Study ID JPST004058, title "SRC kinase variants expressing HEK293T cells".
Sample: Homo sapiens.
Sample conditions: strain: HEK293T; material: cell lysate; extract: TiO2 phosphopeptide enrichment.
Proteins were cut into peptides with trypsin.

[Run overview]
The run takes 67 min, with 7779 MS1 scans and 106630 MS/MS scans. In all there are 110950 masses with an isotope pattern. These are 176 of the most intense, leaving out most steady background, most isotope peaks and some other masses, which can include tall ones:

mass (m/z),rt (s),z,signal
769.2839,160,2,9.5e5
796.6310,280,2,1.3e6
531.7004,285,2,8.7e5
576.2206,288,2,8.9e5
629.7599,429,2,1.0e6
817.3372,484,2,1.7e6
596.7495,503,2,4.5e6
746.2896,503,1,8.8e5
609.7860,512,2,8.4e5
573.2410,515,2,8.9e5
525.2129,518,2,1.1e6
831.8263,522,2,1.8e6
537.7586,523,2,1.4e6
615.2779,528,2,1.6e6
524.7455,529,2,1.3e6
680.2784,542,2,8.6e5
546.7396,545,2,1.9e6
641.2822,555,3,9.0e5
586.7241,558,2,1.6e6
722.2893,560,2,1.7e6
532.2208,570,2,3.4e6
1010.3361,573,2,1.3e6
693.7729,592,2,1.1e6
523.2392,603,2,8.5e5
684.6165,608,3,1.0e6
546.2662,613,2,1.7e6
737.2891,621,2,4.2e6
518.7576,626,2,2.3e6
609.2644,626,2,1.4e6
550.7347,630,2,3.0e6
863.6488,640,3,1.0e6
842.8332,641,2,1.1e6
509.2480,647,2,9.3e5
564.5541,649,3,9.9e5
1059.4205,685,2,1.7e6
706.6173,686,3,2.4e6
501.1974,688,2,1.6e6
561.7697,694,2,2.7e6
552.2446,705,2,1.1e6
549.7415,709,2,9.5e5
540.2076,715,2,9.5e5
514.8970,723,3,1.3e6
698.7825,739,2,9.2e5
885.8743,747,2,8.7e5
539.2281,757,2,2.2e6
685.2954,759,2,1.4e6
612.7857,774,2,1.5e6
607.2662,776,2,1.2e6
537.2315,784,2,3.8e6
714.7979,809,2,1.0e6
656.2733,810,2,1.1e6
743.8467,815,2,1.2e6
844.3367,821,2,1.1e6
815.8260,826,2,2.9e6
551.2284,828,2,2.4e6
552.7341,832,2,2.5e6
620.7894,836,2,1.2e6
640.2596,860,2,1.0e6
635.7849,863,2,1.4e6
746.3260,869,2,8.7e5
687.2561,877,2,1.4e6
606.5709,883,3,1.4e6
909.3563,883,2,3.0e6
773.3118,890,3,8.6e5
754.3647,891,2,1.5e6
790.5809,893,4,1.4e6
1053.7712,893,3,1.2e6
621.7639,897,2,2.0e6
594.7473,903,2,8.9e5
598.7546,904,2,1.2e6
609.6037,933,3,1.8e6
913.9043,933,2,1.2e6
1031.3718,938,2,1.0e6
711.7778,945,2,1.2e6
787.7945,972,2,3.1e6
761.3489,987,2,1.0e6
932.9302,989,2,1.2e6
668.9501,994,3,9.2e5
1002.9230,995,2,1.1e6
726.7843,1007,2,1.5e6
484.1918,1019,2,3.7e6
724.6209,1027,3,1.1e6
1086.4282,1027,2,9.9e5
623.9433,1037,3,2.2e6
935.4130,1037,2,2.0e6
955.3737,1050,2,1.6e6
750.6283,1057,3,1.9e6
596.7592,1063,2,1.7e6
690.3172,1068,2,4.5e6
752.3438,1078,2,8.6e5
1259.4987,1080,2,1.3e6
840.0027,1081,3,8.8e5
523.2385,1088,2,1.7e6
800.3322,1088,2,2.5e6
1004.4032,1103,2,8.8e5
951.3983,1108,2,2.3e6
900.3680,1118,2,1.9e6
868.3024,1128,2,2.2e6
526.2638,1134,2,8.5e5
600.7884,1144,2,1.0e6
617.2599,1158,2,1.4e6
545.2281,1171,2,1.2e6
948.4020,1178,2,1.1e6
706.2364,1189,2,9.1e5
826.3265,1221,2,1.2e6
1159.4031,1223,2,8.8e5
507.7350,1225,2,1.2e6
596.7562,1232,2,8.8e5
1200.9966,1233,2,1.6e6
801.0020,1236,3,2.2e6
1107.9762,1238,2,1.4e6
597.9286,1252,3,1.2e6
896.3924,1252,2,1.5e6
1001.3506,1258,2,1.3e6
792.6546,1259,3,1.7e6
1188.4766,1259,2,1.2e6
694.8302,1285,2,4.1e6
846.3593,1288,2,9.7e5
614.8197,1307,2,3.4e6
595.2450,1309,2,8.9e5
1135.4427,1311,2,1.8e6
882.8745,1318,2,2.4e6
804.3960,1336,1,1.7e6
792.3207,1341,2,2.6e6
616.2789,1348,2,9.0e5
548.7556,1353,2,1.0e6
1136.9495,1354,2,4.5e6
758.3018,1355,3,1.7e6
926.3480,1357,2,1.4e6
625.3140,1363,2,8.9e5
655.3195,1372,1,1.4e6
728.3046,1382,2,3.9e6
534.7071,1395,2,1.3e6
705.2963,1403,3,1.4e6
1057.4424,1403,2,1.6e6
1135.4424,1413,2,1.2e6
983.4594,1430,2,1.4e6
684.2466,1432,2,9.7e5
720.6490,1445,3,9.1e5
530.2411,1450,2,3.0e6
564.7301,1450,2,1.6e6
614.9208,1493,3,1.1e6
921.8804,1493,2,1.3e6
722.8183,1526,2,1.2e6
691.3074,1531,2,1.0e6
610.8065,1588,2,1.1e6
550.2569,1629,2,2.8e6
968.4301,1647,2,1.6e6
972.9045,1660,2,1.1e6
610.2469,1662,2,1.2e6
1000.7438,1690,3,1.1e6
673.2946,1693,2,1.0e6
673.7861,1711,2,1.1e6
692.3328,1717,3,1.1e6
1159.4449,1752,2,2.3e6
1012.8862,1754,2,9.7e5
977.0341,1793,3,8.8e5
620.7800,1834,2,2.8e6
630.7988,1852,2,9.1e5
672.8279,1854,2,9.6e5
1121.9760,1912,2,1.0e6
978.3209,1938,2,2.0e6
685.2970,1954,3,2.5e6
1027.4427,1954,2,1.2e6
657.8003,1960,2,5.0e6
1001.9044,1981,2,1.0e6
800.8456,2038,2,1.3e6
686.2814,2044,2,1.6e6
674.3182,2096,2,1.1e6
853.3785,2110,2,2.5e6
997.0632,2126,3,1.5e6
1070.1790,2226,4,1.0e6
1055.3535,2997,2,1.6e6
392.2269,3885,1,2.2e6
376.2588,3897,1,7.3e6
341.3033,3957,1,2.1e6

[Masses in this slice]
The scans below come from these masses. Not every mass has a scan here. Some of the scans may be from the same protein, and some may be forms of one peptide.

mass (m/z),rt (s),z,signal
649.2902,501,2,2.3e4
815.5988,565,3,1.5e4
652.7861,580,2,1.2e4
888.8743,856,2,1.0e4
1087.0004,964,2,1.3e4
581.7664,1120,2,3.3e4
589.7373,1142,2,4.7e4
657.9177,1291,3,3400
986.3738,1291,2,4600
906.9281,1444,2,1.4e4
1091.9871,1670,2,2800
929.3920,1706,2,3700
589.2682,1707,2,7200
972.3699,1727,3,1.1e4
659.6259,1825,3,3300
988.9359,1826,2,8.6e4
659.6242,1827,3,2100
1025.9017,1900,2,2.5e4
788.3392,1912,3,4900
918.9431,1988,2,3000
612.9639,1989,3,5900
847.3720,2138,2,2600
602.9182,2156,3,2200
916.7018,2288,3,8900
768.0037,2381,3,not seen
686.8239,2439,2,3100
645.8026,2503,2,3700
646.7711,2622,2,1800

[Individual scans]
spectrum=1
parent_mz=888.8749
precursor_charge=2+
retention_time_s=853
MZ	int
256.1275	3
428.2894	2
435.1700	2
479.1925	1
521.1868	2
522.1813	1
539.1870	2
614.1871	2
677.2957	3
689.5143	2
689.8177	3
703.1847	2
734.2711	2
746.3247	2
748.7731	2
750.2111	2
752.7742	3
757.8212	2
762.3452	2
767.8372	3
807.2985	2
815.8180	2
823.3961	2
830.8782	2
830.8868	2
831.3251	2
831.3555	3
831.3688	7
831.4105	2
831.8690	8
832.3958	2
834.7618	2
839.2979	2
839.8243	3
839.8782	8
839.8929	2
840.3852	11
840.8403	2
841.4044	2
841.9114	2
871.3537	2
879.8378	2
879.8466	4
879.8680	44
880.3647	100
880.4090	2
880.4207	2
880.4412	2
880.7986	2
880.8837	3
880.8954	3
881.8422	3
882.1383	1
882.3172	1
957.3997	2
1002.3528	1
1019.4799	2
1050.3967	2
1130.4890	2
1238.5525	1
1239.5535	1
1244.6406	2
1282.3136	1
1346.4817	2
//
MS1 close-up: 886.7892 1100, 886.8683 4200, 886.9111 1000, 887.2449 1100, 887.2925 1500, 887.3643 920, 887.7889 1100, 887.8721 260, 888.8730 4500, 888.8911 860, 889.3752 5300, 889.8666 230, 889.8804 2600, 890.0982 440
Best hit: QKS[Phospho]DHGAYSQS[Phospho]PAIK
Estimated confidence: 40%
Could also be: QKS[Phospho]DHGAY[Phospho]SQSPAIK (prob. 35%); QKS[Phospho]DHGAYS[Phospho]QSPAIK (prob. 10%)
Labelled peaks for the first candidate: y4 (428.29), b4 (539.19), y12++ (677.30), b14-NH3++ (807.30), b14++ (815.82), parent-H3PO4++ (839.88), parent-H3PO4++ 13C (840.39), parent-H2O++ (879.87), parent-NH3++ (880.36), y11 (1238.55), y11 13C (1239.55)

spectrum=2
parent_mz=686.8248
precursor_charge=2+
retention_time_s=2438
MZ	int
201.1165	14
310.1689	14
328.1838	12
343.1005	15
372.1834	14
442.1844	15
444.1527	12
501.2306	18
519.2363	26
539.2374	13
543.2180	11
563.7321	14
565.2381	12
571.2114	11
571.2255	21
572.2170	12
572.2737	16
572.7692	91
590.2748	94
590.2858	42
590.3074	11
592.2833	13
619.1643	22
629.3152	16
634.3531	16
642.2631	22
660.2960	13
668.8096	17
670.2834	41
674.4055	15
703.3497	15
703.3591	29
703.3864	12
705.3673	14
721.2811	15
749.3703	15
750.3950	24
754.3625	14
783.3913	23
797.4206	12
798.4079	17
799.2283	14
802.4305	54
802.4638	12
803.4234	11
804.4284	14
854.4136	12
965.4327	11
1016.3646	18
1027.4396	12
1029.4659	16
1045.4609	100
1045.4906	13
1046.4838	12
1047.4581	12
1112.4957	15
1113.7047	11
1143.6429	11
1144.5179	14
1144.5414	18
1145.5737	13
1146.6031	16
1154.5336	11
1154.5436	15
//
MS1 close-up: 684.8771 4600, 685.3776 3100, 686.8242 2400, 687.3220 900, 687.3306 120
Best hit: DLVY[Phospho]VLAEENK
Estimated confidence: 99%
Could also be: none close
Labelled peaks: b3 (328.18), y3-H2O (372.18), y4-H2O (501.23), y4 (519.24), a4 (543.22), b4 (571.21), y5-H2O (572.27), y9++ (572.77), y5 (590.27), y10++ (629.32), b5 (670.28), y6 (703.36), y7 (802.43), b7 (854.41), b8-H2O (965.43), y8-H2O (1027.44), y8 (1045.46), b9 (1112.50), y9 (1144.52)

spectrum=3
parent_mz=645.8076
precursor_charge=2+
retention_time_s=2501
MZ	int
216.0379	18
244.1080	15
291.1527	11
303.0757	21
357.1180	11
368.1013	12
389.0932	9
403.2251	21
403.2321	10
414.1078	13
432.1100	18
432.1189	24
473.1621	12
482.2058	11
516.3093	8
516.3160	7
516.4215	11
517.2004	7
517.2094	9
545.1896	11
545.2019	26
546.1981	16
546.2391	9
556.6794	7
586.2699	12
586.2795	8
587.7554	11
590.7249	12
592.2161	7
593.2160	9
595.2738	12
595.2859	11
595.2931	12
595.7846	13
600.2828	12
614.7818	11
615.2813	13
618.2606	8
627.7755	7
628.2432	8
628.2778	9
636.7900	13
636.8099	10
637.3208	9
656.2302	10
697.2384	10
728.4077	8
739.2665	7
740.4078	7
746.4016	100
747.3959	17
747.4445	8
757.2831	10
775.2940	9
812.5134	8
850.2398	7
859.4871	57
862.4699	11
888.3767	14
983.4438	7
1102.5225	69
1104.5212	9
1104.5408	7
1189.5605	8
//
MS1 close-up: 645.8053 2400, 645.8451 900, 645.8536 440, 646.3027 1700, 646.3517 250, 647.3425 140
Best hit: TSY[Phospho]LTELIDR
Estimated confidence: 99%
Could also be: none close
Labelled peaks: y3 (403.23), b3-H2O (414.11), b3 (432.12), y4 (516.32), a4 (517.21), b4 (545.20), y9-H2O++ (586.27), y9++ (595.27), b5-H2O (628.24), y6 (746.40), b6-H2O (757.28), b6 (775.29), y7 (859.49), b7 (888.38), b8-H2O (983.44), y8 (1102.52), y9 (1189.56)

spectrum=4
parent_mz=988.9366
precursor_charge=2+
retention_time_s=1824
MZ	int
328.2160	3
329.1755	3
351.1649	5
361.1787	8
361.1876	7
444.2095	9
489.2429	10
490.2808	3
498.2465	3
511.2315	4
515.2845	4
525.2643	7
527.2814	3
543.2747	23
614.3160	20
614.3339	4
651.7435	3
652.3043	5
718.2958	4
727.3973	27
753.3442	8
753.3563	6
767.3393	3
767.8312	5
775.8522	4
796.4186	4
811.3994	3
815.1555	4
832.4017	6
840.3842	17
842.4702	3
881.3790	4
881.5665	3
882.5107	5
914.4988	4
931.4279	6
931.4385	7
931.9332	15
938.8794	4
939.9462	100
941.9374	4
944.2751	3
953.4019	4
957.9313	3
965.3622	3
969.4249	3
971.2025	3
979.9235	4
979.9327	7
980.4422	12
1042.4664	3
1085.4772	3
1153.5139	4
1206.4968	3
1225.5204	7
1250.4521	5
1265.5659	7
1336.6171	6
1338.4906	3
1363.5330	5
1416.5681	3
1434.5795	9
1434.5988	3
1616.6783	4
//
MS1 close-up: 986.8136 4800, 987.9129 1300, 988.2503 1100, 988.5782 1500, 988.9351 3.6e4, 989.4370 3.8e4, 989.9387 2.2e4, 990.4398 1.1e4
Best hit: SQIDVALS[Phospho]QDSTYQGER
Estimated confidence: 98%
Could also be: none close
Labelled peaks: b3 (329.18), y3 (361.18), b4 (444.21), y4 (489.24), a5 (515.28), b5-H2O (525.26), b5 (543.27), b6 (614.32), y5 (652.30), b7 (727.40), y6 (753.36), y13++ (767.34), y14-H3PO4++ (775.85), b8-H3PO4 (796.42), y15-H3PO4++ (832.40), y7 (840.38), y15++ (881.38), parent-H3PO4++ (939.95), parent-H2O++ (979.93), parent-H2O++ 13C (980.44), b11-H2O (1206.50), y10 (1250.45), y11-H3PO4 (1265.57), y12-H3PO4 (1336.62), y11 (1363.53), y12-H2O (1416.57), y12 (1434.60), b14 (1616.68)

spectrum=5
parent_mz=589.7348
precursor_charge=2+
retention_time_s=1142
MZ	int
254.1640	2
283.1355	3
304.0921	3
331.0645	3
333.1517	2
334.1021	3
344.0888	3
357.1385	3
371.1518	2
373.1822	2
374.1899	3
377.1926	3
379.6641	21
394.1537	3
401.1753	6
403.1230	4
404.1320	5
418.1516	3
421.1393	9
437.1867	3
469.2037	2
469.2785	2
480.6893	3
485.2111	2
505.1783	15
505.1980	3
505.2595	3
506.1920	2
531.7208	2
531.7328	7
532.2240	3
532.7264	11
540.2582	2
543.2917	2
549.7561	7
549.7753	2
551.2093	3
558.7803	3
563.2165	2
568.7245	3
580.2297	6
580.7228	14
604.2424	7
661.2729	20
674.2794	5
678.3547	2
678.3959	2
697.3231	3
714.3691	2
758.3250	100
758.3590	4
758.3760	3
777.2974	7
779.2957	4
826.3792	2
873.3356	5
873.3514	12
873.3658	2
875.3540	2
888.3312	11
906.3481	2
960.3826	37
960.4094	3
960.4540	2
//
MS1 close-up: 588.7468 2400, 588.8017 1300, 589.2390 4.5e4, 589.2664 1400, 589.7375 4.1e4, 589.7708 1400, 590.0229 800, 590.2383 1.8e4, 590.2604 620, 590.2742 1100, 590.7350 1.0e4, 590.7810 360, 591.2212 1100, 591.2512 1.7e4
Best hit: SMSDPGVSY[Phospho]R
Estimated confidence: 99%
Could also be: none close
Labelled peaks: internal SDPG (357.14), y6-NH3++ (371.15), y6++ (379.66), b4-H2O (403.12), y2 (418.15), b4 (421.14), y7++ (437.19), y8++ (480.69), y3 (505.18), parent-H2O++ (580.72), y4 (604.24), y5 (661.27), b7 (674.28), y6 (758.33), y7 (873.35), y8 (960.38)

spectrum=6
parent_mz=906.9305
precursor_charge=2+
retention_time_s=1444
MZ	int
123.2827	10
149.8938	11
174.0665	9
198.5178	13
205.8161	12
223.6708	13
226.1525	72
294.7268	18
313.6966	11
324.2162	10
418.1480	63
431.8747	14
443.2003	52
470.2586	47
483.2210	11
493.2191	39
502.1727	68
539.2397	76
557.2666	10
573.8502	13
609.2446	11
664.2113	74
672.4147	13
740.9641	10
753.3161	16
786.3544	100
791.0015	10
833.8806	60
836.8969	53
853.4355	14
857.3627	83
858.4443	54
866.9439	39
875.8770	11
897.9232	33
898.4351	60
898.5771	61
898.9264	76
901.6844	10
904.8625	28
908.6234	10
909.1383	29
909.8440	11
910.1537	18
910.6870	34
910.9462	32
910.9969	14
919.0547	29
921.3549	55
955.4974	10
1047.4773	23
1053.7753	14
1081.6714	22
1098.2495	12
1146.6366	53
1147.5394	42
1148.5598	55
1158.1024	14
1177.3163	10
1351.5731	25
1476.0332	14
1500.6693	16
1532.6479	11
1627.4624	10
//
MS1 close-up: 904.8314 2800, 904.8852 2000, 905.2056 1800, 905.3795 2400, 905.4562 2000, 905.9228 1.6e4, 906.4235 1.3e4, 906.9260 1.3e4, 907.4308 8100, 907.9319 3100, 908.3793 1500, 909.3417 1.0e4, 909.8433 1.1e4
Best hit: KPSPQEVSELQATY[Phospho]R
Estimated confidence: 85%
Could also be: none close
Labelled peaks: b2 (226.15), y2 (418.15), y3-NH3 (502.17), y14-H2O++ (833.88), b8 (853.44), parent-H2O++ (897.92), y12 (1500.67)

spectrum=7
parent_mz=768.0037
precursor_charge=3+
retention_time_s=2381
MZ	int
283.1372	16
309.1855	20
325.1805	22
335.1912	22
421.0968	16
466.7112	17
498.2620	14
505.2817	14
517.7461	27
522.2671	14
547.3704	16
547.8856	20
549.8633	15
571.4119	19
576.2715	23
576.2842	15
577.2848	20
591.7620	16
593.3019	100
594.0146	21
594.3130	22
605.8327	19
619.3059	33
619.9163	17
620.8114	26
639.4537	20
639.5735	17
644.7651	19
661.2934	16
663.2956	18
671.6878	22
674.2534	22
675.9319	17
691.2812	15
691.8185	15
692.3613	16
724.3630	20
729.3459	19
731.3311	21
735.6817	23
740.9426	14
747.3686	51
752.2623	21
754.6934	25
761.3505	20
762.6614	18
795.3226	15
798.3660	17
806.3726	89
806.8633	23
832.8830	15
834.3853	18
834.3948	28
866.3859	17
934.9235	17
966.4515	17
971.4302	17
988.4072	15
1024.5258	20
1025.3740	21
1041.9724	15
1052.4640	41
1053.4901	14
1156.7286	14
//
Best hit: GS[Phospho]PLNAAPYGIESMSQDTEVR
Estimated confidence: 90%
Could also be: none close
Labelled peaks: b6-H3PO4 (522.27), b7-H3PO4 (593.30), y5 (619.31), b7-NH3 (674.25), b7 (691.28), y6-H2O (729.35), y6 (747.37), y14++ (806.37), y15-H2O++ (832.88), y7 (834.39), y9 (1052.46)

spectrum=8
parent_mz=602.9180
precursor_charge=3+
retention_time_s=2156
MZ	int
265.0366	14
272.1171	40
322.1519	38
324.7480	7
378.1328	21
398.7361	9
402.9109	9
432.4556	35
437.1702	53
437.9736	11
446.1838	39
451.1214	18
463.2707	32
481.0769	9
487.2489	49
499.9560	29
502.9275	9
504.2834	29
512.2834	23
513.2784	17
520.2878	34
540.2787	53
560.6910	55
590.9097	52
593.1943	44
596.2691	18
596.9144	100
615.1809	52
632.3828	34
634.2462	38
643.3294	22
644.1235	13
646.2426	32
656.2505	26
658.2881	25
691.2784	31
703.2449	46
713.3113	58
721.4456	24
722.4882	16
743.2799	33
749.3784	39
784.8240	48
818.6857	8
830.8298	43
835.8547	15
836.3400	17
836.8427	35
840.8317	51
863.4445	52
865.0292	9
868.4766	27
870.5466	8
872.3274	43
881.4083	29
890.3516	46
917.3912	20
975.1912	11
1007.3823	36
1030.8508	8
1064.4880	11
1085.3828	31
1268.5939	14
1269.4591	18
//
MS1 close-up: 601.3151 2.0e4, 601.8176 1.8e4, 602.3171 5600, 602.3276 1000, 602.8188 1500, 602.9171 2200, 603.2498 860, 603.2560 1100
Best hit: HTTSIFDDFSHY[Phospho]EK
Estimated confidence: 90%
Could also be: none close
Labelled peaks: b3-H2O (322.15), internal FDD (378.13), y6-NH3++ (437.17), a5 (512.28), b5 (540.28), parent-H2O+++ (596.91), y9++ (634.25), y4 (656.25), y5 (743.28), y12++ (784.82), b13++ (830.83), y6-H2O (872.33), y6 (890.35), b8 (917.39), b9 (1064.49)

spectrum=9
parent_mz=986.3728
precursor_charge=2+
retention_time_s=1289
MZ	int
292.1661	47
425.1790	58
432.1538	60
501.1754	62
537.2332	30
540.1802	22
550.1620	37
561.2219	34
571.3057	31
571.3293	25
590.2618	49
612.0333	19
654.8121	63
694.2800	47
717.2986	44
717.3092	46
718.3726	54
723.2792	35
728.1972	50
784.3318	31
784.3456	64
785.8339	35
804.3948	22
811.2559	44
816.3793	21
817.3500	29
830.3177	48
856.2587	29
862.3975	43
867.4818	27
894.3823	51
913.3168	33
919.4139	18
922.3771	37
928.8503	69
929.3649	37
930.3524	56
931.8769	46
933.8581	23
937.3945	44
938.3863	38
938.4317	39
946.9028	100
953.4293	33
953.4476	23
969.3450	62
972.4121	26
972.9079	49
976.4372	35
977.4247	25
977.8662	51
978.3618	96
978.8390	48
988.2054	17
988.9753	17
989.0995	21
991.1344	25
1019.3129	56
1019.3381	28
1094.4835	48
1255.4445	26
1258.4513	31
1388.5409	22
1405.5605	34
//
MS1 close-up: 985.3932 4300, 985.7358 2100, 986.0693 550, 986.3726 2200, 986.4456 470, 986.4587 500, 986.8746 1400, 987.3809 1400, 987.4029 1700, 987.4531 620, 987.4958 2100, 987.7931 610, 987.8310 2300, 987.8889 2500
Best hit: DC[Carbamidomethyl]EYC[Carbamidomethyl]QYHVQAQY[Phospho]K
Estimated confidence: 99%
Could also be: none close
Labelled peaks: y3-NH3 (501.18), b4-H2O (550.16), y10-NH3++ (694.28), y5 (717.30), b5 (728.20), y11++ (784.33), y6 (816.38), b6 (856.26), b13++ (913.32), y13++ (928.85), parent-H3PO4++ (937.39), y7 (953.43), parent-NH3++ (977.87), parent-NH3++ 13C (978.36), b7 (1019.31), b9 (1255.44)

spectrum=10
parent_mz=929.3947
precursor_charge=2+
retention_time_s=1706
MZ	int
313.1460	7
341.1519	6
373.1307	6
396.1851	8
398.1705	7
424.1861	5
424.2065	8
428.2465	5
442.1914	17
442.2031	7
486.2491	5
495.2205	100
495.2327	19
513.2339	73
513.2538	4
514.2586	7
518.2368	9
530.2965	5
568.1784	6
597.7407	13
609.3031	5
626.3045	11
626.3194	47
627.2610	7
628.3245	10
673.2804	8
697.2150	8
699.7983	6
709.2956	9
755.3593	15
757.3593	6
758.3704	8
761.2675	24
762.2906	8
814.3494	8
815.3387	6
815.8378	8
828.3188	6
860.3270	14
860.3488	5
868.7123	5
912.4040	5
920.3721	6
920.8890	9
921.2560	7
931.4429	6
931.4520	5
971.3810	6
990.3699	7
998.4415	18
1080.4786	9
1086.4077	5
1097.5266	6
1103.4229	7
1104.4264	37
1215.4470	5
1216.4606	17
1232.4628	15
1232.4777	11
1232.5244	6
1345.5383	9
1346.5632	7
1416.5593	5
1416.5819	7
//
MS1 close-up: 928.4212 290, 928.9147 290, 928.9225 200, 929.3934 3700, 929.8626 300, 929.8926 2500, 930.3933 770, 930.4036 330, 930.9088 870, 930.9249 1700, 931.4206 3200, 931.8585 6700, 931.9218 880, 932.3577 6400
Best hit: [Gln->pyro-Glu]-QTQTALENEVY[Phospho]C[Carbamidomethyl]NPK
Estimated confidence: 99%
Could also be: none close
Labelled peaks: a3 (313.15), b3 (341.15), b4-H2O (424.19), b4 (442.19), b5-H2O (495.22), b5 (513.23), y4 (518.24), b6 (626.32), y10++ (673.28), y11-H2O++ (699.80), b7 (755.36), y5 (761.27), y13-H2O++ (814.35), y6 (860.33), parent-H2O++ (920.37), parent-NH3++ (920.89), y7-H2O (971.38), b9 (998.44), b10-NH3 (1080.48), y8-NH3 (1086.41), b10 (1097.53), y8 (1103.42), y9-NH3 (1215.45), y9 (1232.46), y10 (1345.54), y11 (1416.58)

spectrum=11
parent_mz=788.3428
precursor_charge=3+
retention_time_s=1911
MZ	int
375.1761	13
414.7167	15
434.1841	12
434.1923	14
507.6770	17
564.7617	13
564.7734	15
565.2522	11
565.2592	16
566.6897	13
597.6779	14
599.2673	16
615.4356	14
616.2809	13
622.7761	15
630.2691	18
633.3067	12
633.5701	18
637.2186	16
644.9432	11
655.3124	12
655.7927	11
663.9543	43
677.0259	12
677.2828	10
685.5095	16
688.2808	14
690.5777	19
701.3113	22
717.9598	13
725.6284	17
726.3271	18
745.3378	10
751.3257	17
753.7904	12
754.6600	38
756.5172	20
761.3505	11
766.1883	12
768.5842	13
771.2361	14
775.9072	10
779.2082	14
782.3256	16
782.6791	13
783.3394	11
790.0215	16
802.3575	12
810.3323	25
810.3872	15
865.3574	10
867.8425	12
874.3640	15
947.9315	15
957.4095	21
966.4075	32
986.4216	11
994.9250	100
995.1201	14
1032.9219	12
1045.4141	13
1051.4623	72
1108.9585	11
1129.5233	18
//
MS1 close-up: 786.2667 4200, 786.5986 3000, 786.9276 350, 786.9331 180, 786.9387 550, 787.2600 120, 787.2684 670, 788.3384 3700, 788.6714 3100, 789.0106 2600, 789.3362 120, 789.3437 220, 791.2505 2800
Best hit: TC[Carbamidomethyl]IGPSQGN[Deamidated]GFDPELY[Phospho]EGGRK
Estimated confidence: 35%
Could also be: none close
Labelled peaks: b3 (375.18), y9++ (564.76), y9++ 13C (565.26), b6 (616.28), y19+++ (701.31), b7-H2O (726.33), y20+++ (754.66), parent-H2O+++ (782.33), b8-H2O (783.34), y14++ (810.33), y15-H2O++ (865.36), y15++ (874.36), y17-H2O++ (957.41), y17++ (966.41), y18-NH3++ (986.42), y18++ (994.93), y19++ (1051.46), b20++ (1108.96)

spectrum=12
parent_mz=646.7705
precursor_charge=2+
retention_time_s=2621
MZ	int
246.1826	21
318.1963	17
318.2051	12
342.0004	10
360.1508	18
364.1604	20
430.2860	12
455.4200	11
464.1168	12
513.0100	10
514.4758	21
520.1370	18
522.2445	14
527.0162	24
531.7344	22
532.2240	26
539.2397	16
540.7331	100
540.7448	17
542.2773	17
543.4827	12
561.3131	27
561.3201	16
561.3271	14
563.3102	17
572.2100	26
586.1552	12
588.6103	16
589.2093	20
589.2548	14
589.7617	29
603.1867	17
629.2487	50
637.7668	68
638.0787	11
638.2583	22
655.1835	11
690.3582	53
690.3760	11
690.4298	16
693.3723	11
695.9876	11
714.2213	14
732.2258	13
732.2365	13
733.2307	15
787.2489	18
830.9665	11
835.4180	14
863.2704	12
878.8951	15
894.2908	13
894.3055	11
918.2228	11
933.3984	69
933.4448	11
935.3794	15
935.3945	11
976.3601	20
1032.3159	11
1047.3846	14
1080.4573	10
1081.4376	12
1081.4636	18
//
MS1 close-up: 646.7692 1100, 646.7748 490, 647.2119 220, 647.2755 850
Best hit: DPFY[Phospho]EMLAAR
Estimated confidence: 99%
Could also be: none close
Labelled peaks: b3 (360.15), y8-H2O++ (531.73), y8-NH3++ (532.22), y8++ (540.73), y5 (561.32), y9++ (589.25), b4 (603.19), parent-H2O++ (637.77), parent-NH3++ (638.26), y6 (690.36), b5-H2O (714.22), b5 (732.23), b6 (863.27), y7 (933.40), b7 (976.36), b8 (1047.38), y8 (1080.46)

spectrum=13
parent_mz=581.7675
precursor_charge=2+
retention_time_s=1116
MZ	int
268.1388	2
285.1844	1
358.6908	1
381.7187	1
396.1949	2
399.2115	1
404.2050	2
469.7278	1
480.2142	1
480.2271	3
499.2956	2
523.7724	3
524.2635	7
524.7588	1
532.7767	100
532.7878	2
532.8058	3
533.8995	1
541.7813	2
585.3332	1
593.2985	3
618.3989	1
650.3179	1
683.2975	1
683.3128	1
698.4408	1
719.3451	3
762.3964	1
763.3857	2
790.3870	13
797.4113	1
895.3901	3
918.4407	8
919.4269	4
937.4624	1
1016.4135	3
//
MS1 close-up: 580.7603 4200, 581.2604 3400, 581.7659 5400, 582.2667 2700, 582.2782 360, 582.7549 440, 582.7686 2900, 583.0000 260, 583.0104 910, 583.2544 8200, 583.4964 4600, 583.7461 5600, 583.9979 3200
Best hit: [Gln->pyro-Glu]-QRPDLGS[Phospho]AQK
Estimated confidence: 99%
Could also be: none close
Labelled peaks: b2 (268.14), y8-H3PO4++ (399.21), b4 (480.21), parent-H3PO4++ (532.78), y6-H3PO4 (585.33), b5 (593.30), b6 (650.32), y6 (683.31), b7-H3PO4 (719.35), b8-H3PO4 (790.39), y8-H3PO4 (797.41), y8 (895.39), b9-H3PO4 (918.44), b9 (1016.41)

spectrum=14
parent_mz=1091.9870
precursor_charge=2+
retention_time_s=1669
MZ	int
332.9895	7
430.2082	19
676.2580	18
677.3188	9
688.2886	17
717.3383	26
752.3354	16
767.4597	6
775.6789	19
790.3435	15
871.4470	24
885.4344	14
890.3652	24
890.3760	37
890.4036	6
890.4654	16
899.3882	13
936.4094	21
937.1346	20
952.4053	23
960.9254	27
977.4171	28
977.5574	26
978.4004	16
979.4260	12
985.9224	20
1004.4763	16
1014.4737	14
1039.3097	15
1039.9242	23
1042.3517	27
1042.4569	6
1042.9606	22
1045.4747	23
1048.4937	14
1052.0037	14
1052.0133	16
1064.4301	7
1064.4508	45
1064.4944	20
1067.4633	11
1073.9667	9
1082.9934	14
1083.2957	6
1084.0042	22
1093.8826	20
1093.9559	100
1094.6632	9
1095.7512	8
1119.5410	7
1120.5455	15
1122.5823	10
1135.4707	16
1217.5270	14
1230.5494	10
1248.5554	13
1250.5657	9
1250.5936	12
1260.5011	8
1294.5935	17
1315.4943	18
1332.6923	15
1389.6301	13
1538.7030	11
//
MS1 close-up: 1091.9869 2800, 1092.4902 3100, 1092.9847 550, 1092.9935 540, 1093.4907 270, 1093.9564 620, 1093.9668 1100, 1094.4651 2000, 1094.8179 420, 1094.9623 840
Best hit: YVTQGQEEIASSGTSY[Phospho]LNR
Estimated confidence: 85%
Could also be: none close
Labelled peaks: b6 (677.32), y7 (890.38), y17-NH3++ (952.41), y17++ (960.93), y8 (977.42), b9 (1048.49), y9 (1064.45), parent-H2O++ (1082.99), b10 (1119.54), y10 (1135.47), y11-H2O (1230.55), y11 (1248.56), b15 (1538.70)

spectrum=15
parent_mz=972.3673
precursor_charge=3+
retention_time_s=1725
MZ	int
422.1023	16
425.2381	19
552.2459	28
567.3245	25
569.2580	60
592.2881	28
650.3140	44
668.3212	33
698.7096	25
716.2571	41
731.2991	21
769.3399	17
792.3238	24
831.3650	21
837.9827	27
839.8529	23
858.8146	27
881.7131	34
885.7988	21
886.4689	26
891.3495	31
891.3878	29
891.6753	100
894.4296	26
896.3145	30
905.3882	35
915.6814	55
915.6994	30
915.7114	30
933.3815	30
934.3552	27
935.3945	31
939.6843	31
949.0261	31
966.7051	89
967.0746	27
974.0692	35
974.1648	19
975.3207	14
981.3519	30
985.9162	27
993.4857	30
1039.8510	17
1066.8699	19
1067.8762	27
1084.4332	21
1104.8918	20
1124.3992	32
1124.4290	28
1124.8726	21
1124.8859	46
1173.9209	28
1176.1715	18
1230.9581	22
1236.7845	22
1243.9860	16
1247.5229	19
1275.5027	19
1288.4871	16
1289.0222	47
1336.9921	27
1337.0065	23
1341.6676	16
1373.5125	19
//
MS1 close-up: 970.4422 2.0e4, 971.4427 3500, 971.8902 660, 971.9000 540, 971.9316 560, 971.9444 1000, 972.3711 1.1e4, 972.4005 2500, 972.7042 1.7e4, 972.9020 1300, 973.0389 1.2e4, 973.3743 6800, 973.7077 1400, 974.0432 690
Best hit: GDAPDLVDDGEDESAEHDEY[Phospho]IDGDEK
Estimated confidence: 60%
Could also be: none close
Labelled peaks: internal PDLV (425.24), b6 (569.26), b7-H2O (650.31), b7 (668.32), y14++ (858.81), b18++ (934.36), y18++ (1066.87), b11 (1084.43), y19++ (1124.40), y20++ (1173.92)

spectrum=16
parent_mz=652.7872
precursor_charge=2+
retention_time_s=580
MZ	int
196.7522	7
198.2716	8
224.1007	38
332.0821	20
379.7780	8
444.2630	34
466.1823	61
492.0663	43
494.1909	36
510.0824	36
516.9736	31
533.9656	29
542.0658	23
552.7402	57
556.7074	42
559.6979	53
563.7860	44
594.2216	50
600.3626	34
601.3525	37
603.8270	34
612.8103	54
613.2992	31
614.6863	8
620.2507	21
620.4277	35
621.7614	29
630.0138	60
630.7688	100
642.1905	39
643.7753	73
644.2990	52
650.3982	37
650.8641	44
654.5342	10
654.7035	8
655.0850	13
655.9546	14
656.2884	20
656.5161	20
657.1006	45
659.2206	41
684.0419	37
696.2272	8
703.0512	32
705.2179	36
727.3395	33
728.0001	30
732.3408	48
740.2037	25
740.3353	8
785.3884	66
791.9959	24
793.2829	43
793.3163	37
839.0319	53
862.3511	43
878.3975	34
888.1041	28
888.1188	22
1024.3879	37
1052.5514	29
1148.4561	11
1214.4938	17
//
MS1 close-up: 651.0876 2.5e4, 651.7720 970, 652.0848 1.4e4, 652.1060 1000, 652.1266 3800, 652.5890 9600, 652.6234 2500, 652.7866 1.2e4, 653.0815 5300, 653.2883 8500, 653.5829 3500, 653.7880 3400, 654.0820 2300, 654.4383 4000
Best hit: TTGY[Phospho]SDRPTAR
Estimated confidence: 25%
Could also be: T[Phospho]TGYSDRPTAR (prob. 20%); TT[Phospho]GYSDRPTAR (prob. 10%)
Labelled peaks for the first candidate: y4 (444.26), y5 (600.36), parent-H2O++ (643.78), b6 (705.22), y7-NH3 (785.39)

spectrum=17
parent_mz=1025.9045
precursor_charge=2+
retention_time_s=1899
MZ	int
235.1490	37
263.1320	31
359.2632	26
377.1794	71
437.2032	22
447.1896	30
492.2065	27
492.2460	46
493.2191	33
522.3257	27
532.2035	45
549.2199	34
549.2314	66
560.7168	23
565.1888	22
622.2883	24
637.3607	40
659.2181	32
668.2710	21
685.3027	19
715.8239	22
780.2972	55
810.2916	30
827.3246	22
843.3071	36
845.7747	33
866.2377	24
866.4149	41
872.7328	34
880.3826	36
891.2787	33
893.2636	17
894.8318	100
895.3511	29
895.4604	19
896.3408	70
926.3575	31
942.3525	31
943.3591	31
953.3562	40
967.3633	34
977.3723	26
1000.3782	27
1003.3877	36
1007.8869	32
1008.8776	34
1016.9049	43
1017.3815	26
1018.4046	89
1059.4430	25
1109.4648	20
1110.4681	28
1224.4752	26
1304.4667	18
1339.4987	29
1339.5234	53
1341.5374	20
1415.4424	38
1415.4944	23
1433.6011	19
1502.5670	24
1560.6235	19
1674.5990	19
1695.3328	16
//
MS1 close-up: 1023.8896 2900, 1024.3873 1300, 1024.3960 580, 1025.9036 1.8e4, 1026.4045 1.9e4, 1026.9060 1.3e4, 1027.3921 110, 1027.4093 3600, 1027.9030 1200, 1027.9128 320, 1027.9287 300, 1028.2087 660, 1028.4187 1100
Best hit: VYNDGYDDDNY[Phospho]DYIVK
Estimated confidence: 98%
Could also be: none close
Labelled peaks: y3 (359.26), b3 (377.18), b4 (492.21), y4 (522.33), b5-NH3 (532.20), b5 (549.23), y5 (637.36), y12++ (780.30), b7-NH3 (810.29), b7 (827.32), y6 (880.38), y14++ (894.83), b8 (942.35), b8 13C (943.36), y15-H2O++ (967.36), parent-H2O++ (1016.90), parent-NH3++ (1017.38), y8 (1109.46), y9 (1224.48), y10 (1339.50), y11 (1502.57), y13 (1674.60)

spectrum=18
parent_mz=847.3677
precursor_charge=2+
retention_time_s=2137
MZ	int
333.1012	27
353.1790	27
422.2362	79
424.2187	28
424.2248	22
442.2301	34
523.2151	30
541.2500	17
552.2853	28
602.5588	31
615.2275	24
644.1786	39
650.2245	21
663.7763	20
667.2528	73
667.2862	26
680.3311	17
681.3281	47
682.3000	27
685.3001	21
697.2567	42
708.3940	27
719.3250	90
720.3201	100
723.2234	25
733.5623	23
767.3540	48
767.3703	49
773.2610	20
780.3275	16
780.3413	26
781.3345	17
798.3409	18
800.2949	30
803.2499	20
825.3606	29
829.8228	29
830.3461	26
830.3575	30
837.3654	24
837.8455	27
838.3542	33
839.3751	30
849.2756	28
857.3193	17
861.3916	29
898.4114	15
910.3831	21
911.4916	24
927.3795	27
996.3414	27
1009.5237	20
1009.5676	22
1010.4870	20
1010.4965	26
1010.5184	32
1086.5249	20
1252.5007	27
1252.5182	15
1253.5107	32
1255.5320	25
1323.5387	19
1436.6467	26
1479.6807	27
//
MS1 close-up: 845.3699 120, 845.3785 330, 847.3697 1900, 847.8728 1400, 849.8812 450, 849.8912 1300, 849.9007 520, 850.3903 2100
Best hit: EQLAY[Phospho]LESEEFQK
Estimated confidence: 90%
Could also be: none close
Labelled peaks: b3-H2O (353.18), y3 (422.24), b4-H2O (424.22), b4 (442.23), b5-H2O (667.25), y5 (680.33), y6 (767.35), b6-H2O (780.33), b6 (798.34), parent-H2O++ (838.35), b7 (927.38), y9 (1252.52), y10 (1323.54), y11 (1436.65)

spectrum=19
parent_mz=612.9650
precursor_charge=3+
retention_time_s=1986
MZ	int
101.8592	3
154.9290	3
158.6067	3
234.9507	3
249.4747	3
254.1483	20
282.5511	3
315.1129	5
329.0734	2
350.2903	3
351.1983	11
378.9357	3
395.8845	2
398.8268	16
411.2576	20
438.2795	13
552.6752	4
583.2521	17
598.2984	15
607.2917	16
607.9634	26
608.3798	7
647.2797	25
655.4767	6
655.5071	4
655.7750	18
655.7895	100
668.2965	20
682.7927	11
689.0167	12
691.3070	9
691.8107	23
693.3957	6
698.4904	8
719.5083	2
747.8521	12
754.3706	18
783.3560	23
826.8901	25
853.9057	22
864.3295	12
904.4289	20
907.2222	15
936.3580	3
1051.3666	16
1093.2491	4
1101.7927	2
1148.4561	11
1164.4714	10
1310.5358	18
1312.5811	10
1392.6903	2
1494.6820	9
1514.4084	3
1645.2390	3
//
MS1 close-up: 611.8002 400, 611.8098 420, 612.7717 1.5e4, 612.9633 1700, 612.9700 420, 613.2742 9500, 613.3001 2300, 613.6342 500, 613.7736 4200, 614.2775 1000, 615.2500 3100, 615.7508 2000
Best hit: LASALAPSIY[Phospho]EHEDIK
Estimated confidence: 90%
Could also be: none close
Labelled peaks: b3-H2O (254.15), b5-H2O (438.28), parent-NH3+++ (607.29), y10-NH3++ (647.28), y10++ (655.79), y11-NH3++ (682.79), y11++ (691.31), b8-H2O (693.40), y12++ (747.85), y13++ (783.36), y14++ (826.89), y12 (1494.68)

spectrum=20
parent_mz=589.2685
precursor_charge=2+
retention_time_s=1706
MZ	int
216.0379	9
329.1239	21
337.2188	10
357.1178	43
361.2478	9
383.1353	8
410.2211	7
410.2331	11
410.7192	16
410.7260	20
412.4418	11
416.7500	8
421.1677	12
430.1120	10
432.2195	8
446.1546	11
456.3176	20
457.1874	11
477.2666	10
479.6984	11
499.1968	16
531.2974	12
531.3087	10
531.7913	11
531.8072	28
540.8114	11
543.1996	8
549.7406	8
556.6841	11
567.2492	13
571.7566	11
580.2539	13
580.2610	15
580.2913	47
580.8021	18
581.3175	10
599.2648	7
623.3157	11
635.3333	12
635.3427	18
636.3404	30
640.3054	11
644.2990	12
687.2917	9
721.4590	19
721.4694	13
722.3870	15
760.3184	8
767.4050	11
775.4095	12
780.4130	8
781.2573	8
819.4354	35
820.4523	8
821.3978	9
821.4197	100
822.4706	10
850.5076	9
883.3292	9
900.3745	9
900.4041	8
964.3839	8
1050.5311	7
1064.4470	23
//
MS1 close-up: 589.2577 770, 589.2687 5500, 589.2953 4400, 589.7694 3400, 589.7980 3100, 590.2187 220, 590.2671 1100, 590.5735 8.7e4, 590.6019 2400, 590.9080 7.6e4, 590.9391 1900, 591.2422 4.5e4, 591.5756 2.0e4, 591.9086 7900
Best hit: IY[Phospho]WGTATTGK
Estimated confidence: 60%
Could also be: none close
Labelled peaks: a2 (329.12), b2 (357.12), y5 (477.27), b3 (543.20), parent-H2O++ (580.26), y7 (635.33), y8 (821.42), y9 (1064.45)

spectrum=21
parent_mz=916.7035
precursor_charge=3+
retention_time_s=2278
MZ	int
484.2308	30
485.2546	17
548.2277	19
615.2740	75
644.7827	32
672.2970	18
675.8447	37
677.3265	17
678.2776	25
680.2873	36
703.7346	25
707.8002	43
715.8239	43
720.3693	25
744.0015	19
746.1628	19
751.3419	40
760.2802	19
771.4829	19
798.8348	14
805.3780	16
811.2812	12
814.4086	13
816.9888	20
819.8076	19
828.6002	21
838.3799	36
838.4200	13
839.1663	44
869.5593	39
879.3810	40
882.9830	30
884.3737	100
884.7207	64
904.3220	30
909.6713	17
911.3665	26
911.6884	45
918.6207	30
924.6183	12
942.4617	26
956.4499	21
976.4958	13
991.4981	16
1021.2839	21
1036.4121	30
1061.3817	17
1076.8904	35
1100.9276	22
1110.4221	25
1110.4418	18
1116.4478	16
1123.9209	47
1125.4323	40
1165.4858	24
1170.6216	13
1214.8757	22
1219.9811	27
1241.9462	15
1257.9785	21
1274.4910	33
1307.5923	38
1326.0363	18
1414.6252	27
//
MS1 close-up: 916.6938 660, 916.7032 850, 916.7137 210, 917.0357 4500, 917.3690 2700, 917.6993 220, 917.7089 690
Best hit: SLLSHEFQDETDT[Phospho]EEET[Phospho]LYSSK
Estimated confidence: 15%
Could also be: SLLSHEFQDET[Phospho]DT[Phospho]EEETLYSSK (prob. 15%); SLLSHEFQDET[Phospho]DTEEET[Phospho]LYSSK (prob. 15%); SLLSHEFQDET[Phospho]DTEEETLY[Phospho]SSK (prob. 10%)
Labelled peaks for the first candidate: y4 (484.23), b7 (814.41), b8 (942.46), y8 (1036.41), b18-H2O++ (1123.92), y18-H3PO4++ (1125.43), y9 (1165.49), b20++ (1257.98), y20++ (1274.49)

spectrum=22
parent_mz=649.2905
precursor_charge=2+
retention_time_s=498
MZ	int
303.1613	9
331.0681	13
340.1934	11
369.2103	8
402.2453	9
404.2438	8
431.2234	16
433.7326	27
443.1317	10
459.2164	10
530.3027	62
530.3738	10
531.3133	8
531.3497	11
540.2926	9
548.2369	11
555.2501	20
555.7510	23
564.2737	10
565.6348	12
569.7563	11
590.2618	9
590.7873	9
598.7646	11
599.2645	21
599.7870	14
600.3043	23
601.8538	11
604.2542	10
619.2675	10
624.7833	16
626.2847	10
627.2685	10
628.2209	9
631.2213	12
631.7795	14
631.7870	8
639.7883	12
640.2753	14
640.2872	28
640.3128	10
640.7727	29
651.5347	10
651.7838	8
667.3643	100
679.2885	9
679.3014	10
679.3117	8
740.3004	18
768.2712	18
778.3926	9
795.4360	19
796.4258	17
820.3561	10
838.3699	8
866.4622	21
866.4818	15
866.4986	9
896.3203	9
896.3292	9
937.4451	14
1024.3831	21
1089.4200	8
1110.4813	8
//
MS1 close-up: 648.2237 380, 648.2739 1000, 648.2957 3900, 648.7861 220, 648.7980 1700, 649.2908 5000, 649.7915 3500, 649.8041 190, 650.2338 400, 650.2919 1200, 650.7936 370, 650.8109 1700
Best hit: TSY[Phospho]AQHQQVR
Estimated confidence: 95%
Could also be: none close
Labelled peaks: internal SY[Phospho] (331.07), y3 (402.25), y7++ (433.73), internal Y[Phospho]AQ (443.13), y4 (530.30), y8++ (555.25), y8++ 13C (555.75), y9++ (598.76), parent-H3PO4++ (600.30), b5 (631.22), parent-H2O++ (640.29), parent-NH3++ (640.77), y5 (667.36), b6 (768.27), y6-NH3 (778.39), y6 (795.44), y7 (866.46), b7 (896.33), b8 (1024.38)

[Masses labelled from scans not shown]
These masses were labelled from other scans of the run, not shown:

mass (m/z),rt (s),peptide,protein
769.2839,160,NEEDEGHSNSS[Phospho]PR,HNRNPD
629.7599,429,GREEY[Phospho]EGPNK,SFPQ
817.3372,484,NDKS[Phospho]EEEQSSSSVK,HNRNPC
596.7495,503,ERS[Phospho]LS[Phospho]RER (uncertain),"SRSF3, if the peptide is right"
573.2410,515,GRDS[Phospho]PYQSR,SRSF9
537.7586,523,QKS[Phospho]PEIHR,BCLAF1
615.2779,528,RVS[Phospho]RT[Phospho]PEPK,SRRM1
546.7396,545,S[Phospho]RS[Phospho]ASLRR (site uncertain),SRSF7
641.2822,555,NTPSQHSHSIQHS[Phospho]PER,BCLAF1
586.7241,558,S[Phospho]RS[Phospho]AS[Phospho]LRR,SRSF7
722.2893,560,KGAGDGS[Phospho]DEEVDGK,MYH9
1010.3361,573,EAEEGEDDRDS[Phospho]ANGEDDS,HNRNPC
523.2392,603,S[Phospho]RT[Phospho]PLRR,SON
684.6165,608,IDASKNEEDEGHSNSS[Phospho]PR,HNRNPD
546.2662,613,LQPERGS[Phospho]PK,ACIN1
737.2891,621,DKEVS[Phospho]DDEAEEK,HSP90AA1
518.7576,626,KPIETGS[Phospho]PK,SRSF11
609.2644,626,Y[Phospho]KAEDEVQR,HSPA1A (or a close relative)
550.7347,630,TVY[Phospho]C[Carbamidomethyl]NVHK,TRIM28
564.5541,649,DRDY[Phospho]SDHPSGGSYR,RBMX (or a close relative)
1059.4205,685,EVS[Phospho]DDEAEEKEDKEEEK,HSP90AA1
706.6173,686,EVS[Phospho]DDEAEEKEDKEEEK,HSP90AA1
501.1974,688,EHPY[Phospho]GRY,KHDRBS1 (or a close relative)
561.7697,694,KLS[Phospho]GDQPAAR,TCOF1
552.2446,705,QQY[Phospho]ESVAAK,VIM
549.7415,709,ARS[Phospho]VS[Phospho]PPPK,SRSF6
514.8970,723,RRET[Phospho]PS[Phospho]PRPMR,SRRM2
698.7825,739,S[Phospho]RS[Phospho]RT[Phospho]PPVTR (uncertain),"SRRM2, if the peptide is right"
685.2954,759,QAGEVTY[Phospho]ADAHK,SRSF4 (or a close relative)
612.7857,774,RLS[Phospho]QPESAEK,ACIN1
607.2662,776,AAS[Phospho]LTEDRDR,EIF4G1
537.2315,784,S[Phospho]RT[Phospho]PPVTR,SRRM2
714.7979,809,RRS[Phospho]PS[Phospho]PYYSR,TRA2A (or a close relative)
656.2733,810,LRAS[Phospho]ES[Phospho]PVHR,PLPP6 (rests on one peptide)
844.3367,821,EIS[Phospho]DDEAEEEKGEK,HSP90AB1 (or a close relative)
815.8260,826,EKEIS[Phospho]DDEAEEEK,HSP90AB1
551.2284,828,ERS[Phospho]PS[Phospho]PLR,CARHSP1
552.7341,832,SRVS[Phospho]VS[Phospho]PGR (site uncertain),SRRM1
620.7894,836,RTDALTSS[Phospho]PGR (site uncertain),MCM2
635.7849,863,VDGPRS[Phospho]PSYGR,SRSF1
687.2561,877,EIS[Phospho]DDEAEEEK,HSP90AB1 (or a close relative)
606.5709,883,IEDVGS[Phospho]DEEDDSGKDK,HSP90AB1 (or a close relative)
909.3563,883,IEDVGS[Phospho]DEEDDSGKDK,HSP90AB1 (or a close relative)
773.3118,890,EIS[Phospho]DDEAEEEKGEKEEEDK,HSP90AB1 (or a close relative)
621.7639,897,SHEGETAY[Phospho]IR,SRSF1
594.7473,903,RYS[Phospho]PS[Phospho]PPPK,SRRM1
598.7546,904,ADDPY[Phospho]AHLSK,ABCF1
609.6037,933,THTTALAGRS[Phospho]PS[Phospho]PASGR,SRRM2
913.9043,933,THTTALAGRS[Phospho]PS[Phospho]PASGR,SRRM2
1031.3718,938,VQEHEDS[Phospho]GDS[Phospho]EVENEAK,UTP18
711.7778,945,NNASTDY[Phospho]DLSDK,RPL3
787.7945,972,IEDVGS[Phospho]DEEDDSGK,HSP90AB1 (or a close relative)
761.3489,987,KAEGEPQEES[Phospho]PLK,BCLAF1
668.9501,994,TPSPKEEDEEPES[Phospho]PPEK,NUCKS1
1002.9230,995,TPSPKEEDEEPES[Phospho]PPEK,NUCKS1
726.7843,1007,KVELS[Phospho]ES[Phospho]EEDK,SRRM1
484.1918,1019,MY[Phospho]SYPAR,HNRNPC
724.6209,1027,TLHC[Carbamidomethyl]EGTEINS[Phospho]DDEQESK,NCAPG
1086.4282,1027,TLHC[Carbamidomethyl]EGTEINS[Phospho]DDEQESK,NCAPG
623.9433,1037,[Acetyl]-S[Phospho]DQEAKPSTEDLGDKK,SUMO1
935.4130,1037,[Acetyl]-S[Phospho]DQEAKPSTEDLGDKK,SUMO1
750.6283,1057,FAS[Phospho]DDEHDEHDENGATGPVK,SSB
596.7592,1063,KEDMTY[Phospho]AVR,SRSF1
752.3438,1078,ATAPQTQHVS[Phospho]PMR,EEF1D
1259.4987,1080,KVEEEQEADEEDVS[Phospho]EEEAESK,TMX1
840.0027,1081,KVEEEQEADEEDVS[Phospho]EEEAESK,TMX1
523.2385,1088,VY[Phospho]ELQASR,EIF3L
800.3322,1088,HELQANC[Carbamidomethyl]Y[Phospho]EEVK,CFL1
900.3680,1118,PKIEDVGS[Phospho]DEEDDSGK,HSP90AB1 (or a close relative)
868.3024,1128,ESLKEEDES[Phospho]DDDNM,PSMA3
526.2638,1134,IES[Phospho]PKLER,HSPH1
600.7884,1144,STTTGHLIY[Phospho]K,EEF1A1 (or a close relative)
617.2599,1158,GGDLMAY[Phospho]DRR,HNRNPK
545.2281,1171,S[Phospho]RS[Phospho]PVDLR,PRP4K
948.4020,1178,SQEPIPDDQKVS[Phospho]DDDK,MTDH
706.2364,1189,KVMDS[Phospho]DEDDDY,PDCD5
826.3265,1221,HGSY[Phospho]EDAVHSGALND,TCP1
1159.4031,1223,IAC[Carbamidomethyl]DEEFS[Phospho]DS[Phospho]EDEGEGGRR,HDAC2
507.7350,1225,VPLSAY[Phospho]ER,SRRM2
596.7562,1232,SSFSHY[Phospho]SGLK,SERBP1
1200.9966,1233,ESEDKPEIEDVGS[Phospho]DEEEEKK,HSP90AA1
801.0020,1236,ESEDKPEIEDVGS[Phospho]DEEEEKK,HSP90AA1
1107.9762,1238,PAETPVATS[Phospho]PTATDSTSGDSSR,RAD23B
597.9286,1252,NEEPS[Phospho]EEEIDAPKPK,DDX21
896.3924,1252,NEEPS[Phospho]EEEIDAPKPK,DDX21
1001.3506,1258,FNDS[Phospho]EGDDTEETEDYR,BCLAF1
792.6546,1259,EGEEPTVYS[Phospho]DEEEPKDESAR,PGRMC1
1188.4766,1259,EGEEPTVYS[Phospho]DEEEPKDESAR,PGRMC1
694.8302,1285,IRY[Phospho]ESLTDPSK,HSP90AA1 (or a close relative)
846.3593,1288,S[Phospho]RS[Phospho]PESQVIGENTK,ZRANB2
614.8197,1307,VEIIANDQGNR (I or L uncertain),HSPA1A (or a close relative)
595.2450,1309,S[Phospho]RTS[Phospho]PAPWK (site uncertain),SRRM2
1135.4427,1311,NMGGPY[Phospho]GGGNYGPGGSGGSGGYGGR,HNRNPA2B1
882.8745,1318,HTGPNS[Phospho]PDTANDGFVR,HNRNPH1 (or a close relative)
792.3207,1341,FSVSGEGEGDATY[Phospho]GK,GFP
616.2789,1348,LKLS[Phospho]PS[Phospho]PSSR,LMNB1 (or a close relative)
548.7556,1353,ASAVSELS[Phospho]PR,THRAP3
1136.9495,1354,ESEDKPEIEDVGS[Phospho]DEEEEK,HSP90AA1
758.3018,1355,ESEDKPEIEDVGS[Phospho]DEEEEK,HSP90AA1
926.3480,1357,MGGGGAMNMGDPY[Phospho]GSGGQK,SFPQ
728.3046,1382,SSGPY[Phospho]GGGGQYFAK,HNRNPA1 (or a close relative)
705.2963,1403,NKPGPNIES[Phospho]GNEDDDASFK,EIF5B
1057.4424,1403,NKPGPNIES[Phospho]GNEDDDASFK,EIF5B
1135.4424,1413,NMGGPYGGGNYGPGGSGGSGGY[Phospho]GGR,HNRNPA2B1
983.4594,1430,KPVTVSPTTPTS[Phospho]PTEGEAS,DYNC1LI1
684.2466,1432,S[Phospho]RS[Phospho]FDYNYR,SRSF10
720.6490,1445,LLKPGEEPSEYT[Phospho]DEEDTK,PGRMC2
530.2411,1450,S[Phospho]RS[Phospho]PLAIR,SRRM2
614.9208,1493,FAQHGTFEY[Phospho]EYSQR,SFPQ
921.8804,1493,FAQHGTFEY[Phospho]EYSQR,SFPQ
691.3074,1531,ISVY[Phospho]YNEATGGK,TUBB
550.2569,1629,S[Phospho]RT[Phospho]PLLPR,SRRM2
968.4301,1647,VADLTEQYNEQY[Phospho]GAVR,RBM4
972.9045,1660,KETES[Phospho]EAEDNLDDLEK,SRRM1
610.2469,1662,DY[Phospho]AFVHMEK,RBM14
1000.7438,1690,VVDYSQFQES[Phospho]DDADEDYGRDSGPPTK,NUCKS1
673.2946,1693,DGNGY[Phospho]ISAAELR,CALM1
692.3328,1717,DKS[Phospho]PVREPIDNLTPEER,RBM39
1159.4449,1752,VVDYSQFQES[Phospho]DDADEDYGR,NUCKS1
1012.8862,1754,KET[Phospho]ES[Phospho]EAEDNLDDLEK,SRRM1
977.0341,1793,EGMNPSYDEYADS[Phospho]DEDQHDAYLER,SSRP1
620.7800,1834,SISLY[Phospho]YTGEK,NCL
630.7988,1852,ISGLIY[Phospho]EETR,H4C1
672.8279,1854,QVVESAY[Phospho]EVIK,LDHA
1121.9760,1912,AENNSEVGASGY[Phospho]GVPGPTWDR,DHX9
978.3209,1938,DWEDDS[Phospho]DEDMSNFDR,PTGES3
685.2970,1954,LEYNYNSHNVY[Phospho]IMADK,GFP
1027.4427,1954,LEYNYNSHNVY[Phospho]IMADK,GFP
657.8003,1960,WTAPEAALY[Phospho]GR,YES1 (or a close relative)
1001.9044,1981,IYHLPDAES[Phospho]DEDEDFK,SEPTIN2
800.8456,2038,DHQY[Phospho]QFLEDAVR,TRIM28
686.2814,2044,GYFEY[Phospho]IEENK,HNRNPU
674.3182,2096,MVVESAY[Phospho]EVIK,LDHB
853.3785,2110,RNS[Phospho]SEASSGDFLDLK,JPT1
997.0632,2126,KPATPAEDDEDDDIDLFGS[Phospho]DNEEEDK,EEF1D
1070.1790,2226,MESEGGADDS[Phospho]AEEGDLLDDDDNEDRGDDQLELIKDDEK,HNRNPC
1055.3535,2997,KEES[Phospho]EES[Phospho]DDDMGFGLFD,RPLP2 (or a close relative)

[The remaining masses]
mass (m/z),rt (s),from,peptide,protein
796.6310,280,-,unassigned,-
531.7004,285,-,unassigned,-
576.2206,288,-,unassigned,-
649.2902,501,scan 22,TSY[Phospho]AQHQQVR,RPS3A
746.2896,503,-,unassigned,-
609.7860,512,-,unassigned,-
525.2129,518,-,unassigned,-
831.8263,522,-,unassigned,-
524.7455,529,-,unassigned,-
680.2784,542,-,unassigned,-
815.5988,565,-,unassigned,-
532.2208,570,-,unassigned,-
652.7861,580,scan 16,TTGY[Phospho]SDRPTAR (only a guess),"ARFGAP3, if the peptide is right"
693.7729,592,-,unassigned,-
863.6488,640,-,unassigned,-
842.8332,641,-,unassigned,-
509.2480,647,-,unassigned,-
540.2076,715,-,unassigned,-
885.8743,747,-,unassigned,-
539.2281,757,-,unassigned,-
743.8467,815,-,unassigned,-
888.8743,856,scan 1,QKS[Phospho]DHGAYSQS[Phospho]PAIK (site uncertain),DCAF1
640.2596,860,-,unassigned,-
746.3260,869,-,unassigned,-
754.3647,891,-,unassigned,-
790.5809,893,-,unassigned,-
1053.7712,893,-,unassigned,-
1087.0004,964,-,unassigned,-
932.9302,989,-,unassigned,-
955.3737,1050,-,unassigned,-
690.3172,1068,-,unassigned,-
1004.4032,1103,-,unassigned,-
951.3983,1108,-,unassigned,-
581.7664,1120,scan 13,[Gln->pyro-Glu]-QRPDLGS[Phospho]AQK,MCM4
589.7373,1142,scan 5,SMSDPGVSY[Phospho]R,PDHA1 (or a close relative)
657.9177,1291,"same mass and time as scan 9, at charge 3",DC[Carbamidomethyl]EYC[Carbamidomethyl]QYHVQAQY[Phospho]K,MCM10
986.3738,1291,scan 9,DC[Carbamidomethyl]EYC[Carbamidomethyl]QYHVQAQY[Phospho]K,MCM10
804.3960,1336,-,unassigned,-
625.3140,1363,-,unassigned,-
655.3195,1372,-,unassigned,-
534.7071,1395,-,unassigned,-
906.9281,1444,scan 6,KPSPQEVSELQATY[Phospho]R,TRIP4
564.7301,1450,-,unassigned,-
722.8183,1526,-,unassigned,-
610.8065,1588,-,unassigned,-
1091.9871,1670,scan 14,YVTQGQEEIASSGTSY[Phospho]LNR,UPF1
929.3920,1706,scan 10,[Gln->pyro-Glu]-QTQTALENEVY[Phospho]C[Carbamidomethyl]NPK,OFD1
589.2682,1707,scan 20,IY[Phospho]WGTATTGK (uncertain),"YARS1, if the peptide is right"
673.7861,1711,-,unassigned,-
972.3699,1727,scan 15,GDAPDLVDDGEDESAEHDEY[Phospho]IDGDEK (uncertain),"CWC27, if the peptide is right"
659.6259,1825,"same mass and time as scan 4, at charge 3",SQIDVALS[Phospho]QDSTYQGER,UPF1
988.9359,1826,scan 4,SQIDVALS[Phospho]QDSTYQGER,UPF1
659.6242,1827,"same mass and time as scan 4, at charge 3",SQIDVALS[Phospho]QDSTYQGER,UPF1
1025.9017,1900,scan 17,VYNDGYDDDNY[Phospho]DYIVK,DYRK1A
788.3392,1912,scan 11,TC[Carbamidomethyl]IGPSQGN[Deamidated]GFDPELY[Phospho]EGGRK (only a guess),"RECQL5, if the peptide is right"
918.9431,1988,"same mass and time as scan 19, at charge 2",LASALAPSIY[Phospho]EHEDIK,MCM4
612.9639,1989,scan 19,LASALAPSIY[Phospho]EHEDIK,MCM4
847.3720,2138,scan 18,EQLAY[Phospho]LESEEFQK,MCM10
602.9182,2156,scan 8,HTTSIFDDFSHY[Phospho]EK,YTHDF2
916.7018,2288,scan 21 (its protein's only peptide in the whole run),SLLSHEFQDETDT[Phospho]EEET[Phospho]LYSSK (only a guess),"CPD, if the peptide is right (rests on one peptide)"
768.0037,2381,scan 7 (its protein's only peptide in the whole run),GS[Phospho]PLNAAPYGIESMSQDTEVR,PTPN1 (rests on one peptide)
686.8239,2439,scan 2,DLVY[Phospho]VLAEENK,BRCA2
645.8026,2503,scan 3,TSY[Phospho]LTELIDR,STK26 (or a close relative)
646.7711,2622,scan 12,DPFY[Phospho]EMLAAR,CYTH1 (or a close relative)
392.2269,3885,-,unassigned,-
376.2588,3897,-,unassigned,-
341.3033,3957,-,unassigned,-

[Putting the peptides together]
- Scans 4 and 14: 2 peptides of Regulator of nonsense transcripts 1 (UPF1, Q92900). These scans cover residues 760-778 and 1100-1116 of its 1129 residues.
- Scans 9 and 18: 2 peptides of Protein MCM10 homolog (MCM10, Q7L590). These scans cover residues 408-421 and 721-733 of its 875 residues.
- Scans 13 and 19: 2 peptides of DNA replication licensing factor MCM4 (MCM4, P33991). These scans cover residues 114-123 and 462-477 of its 863 residues.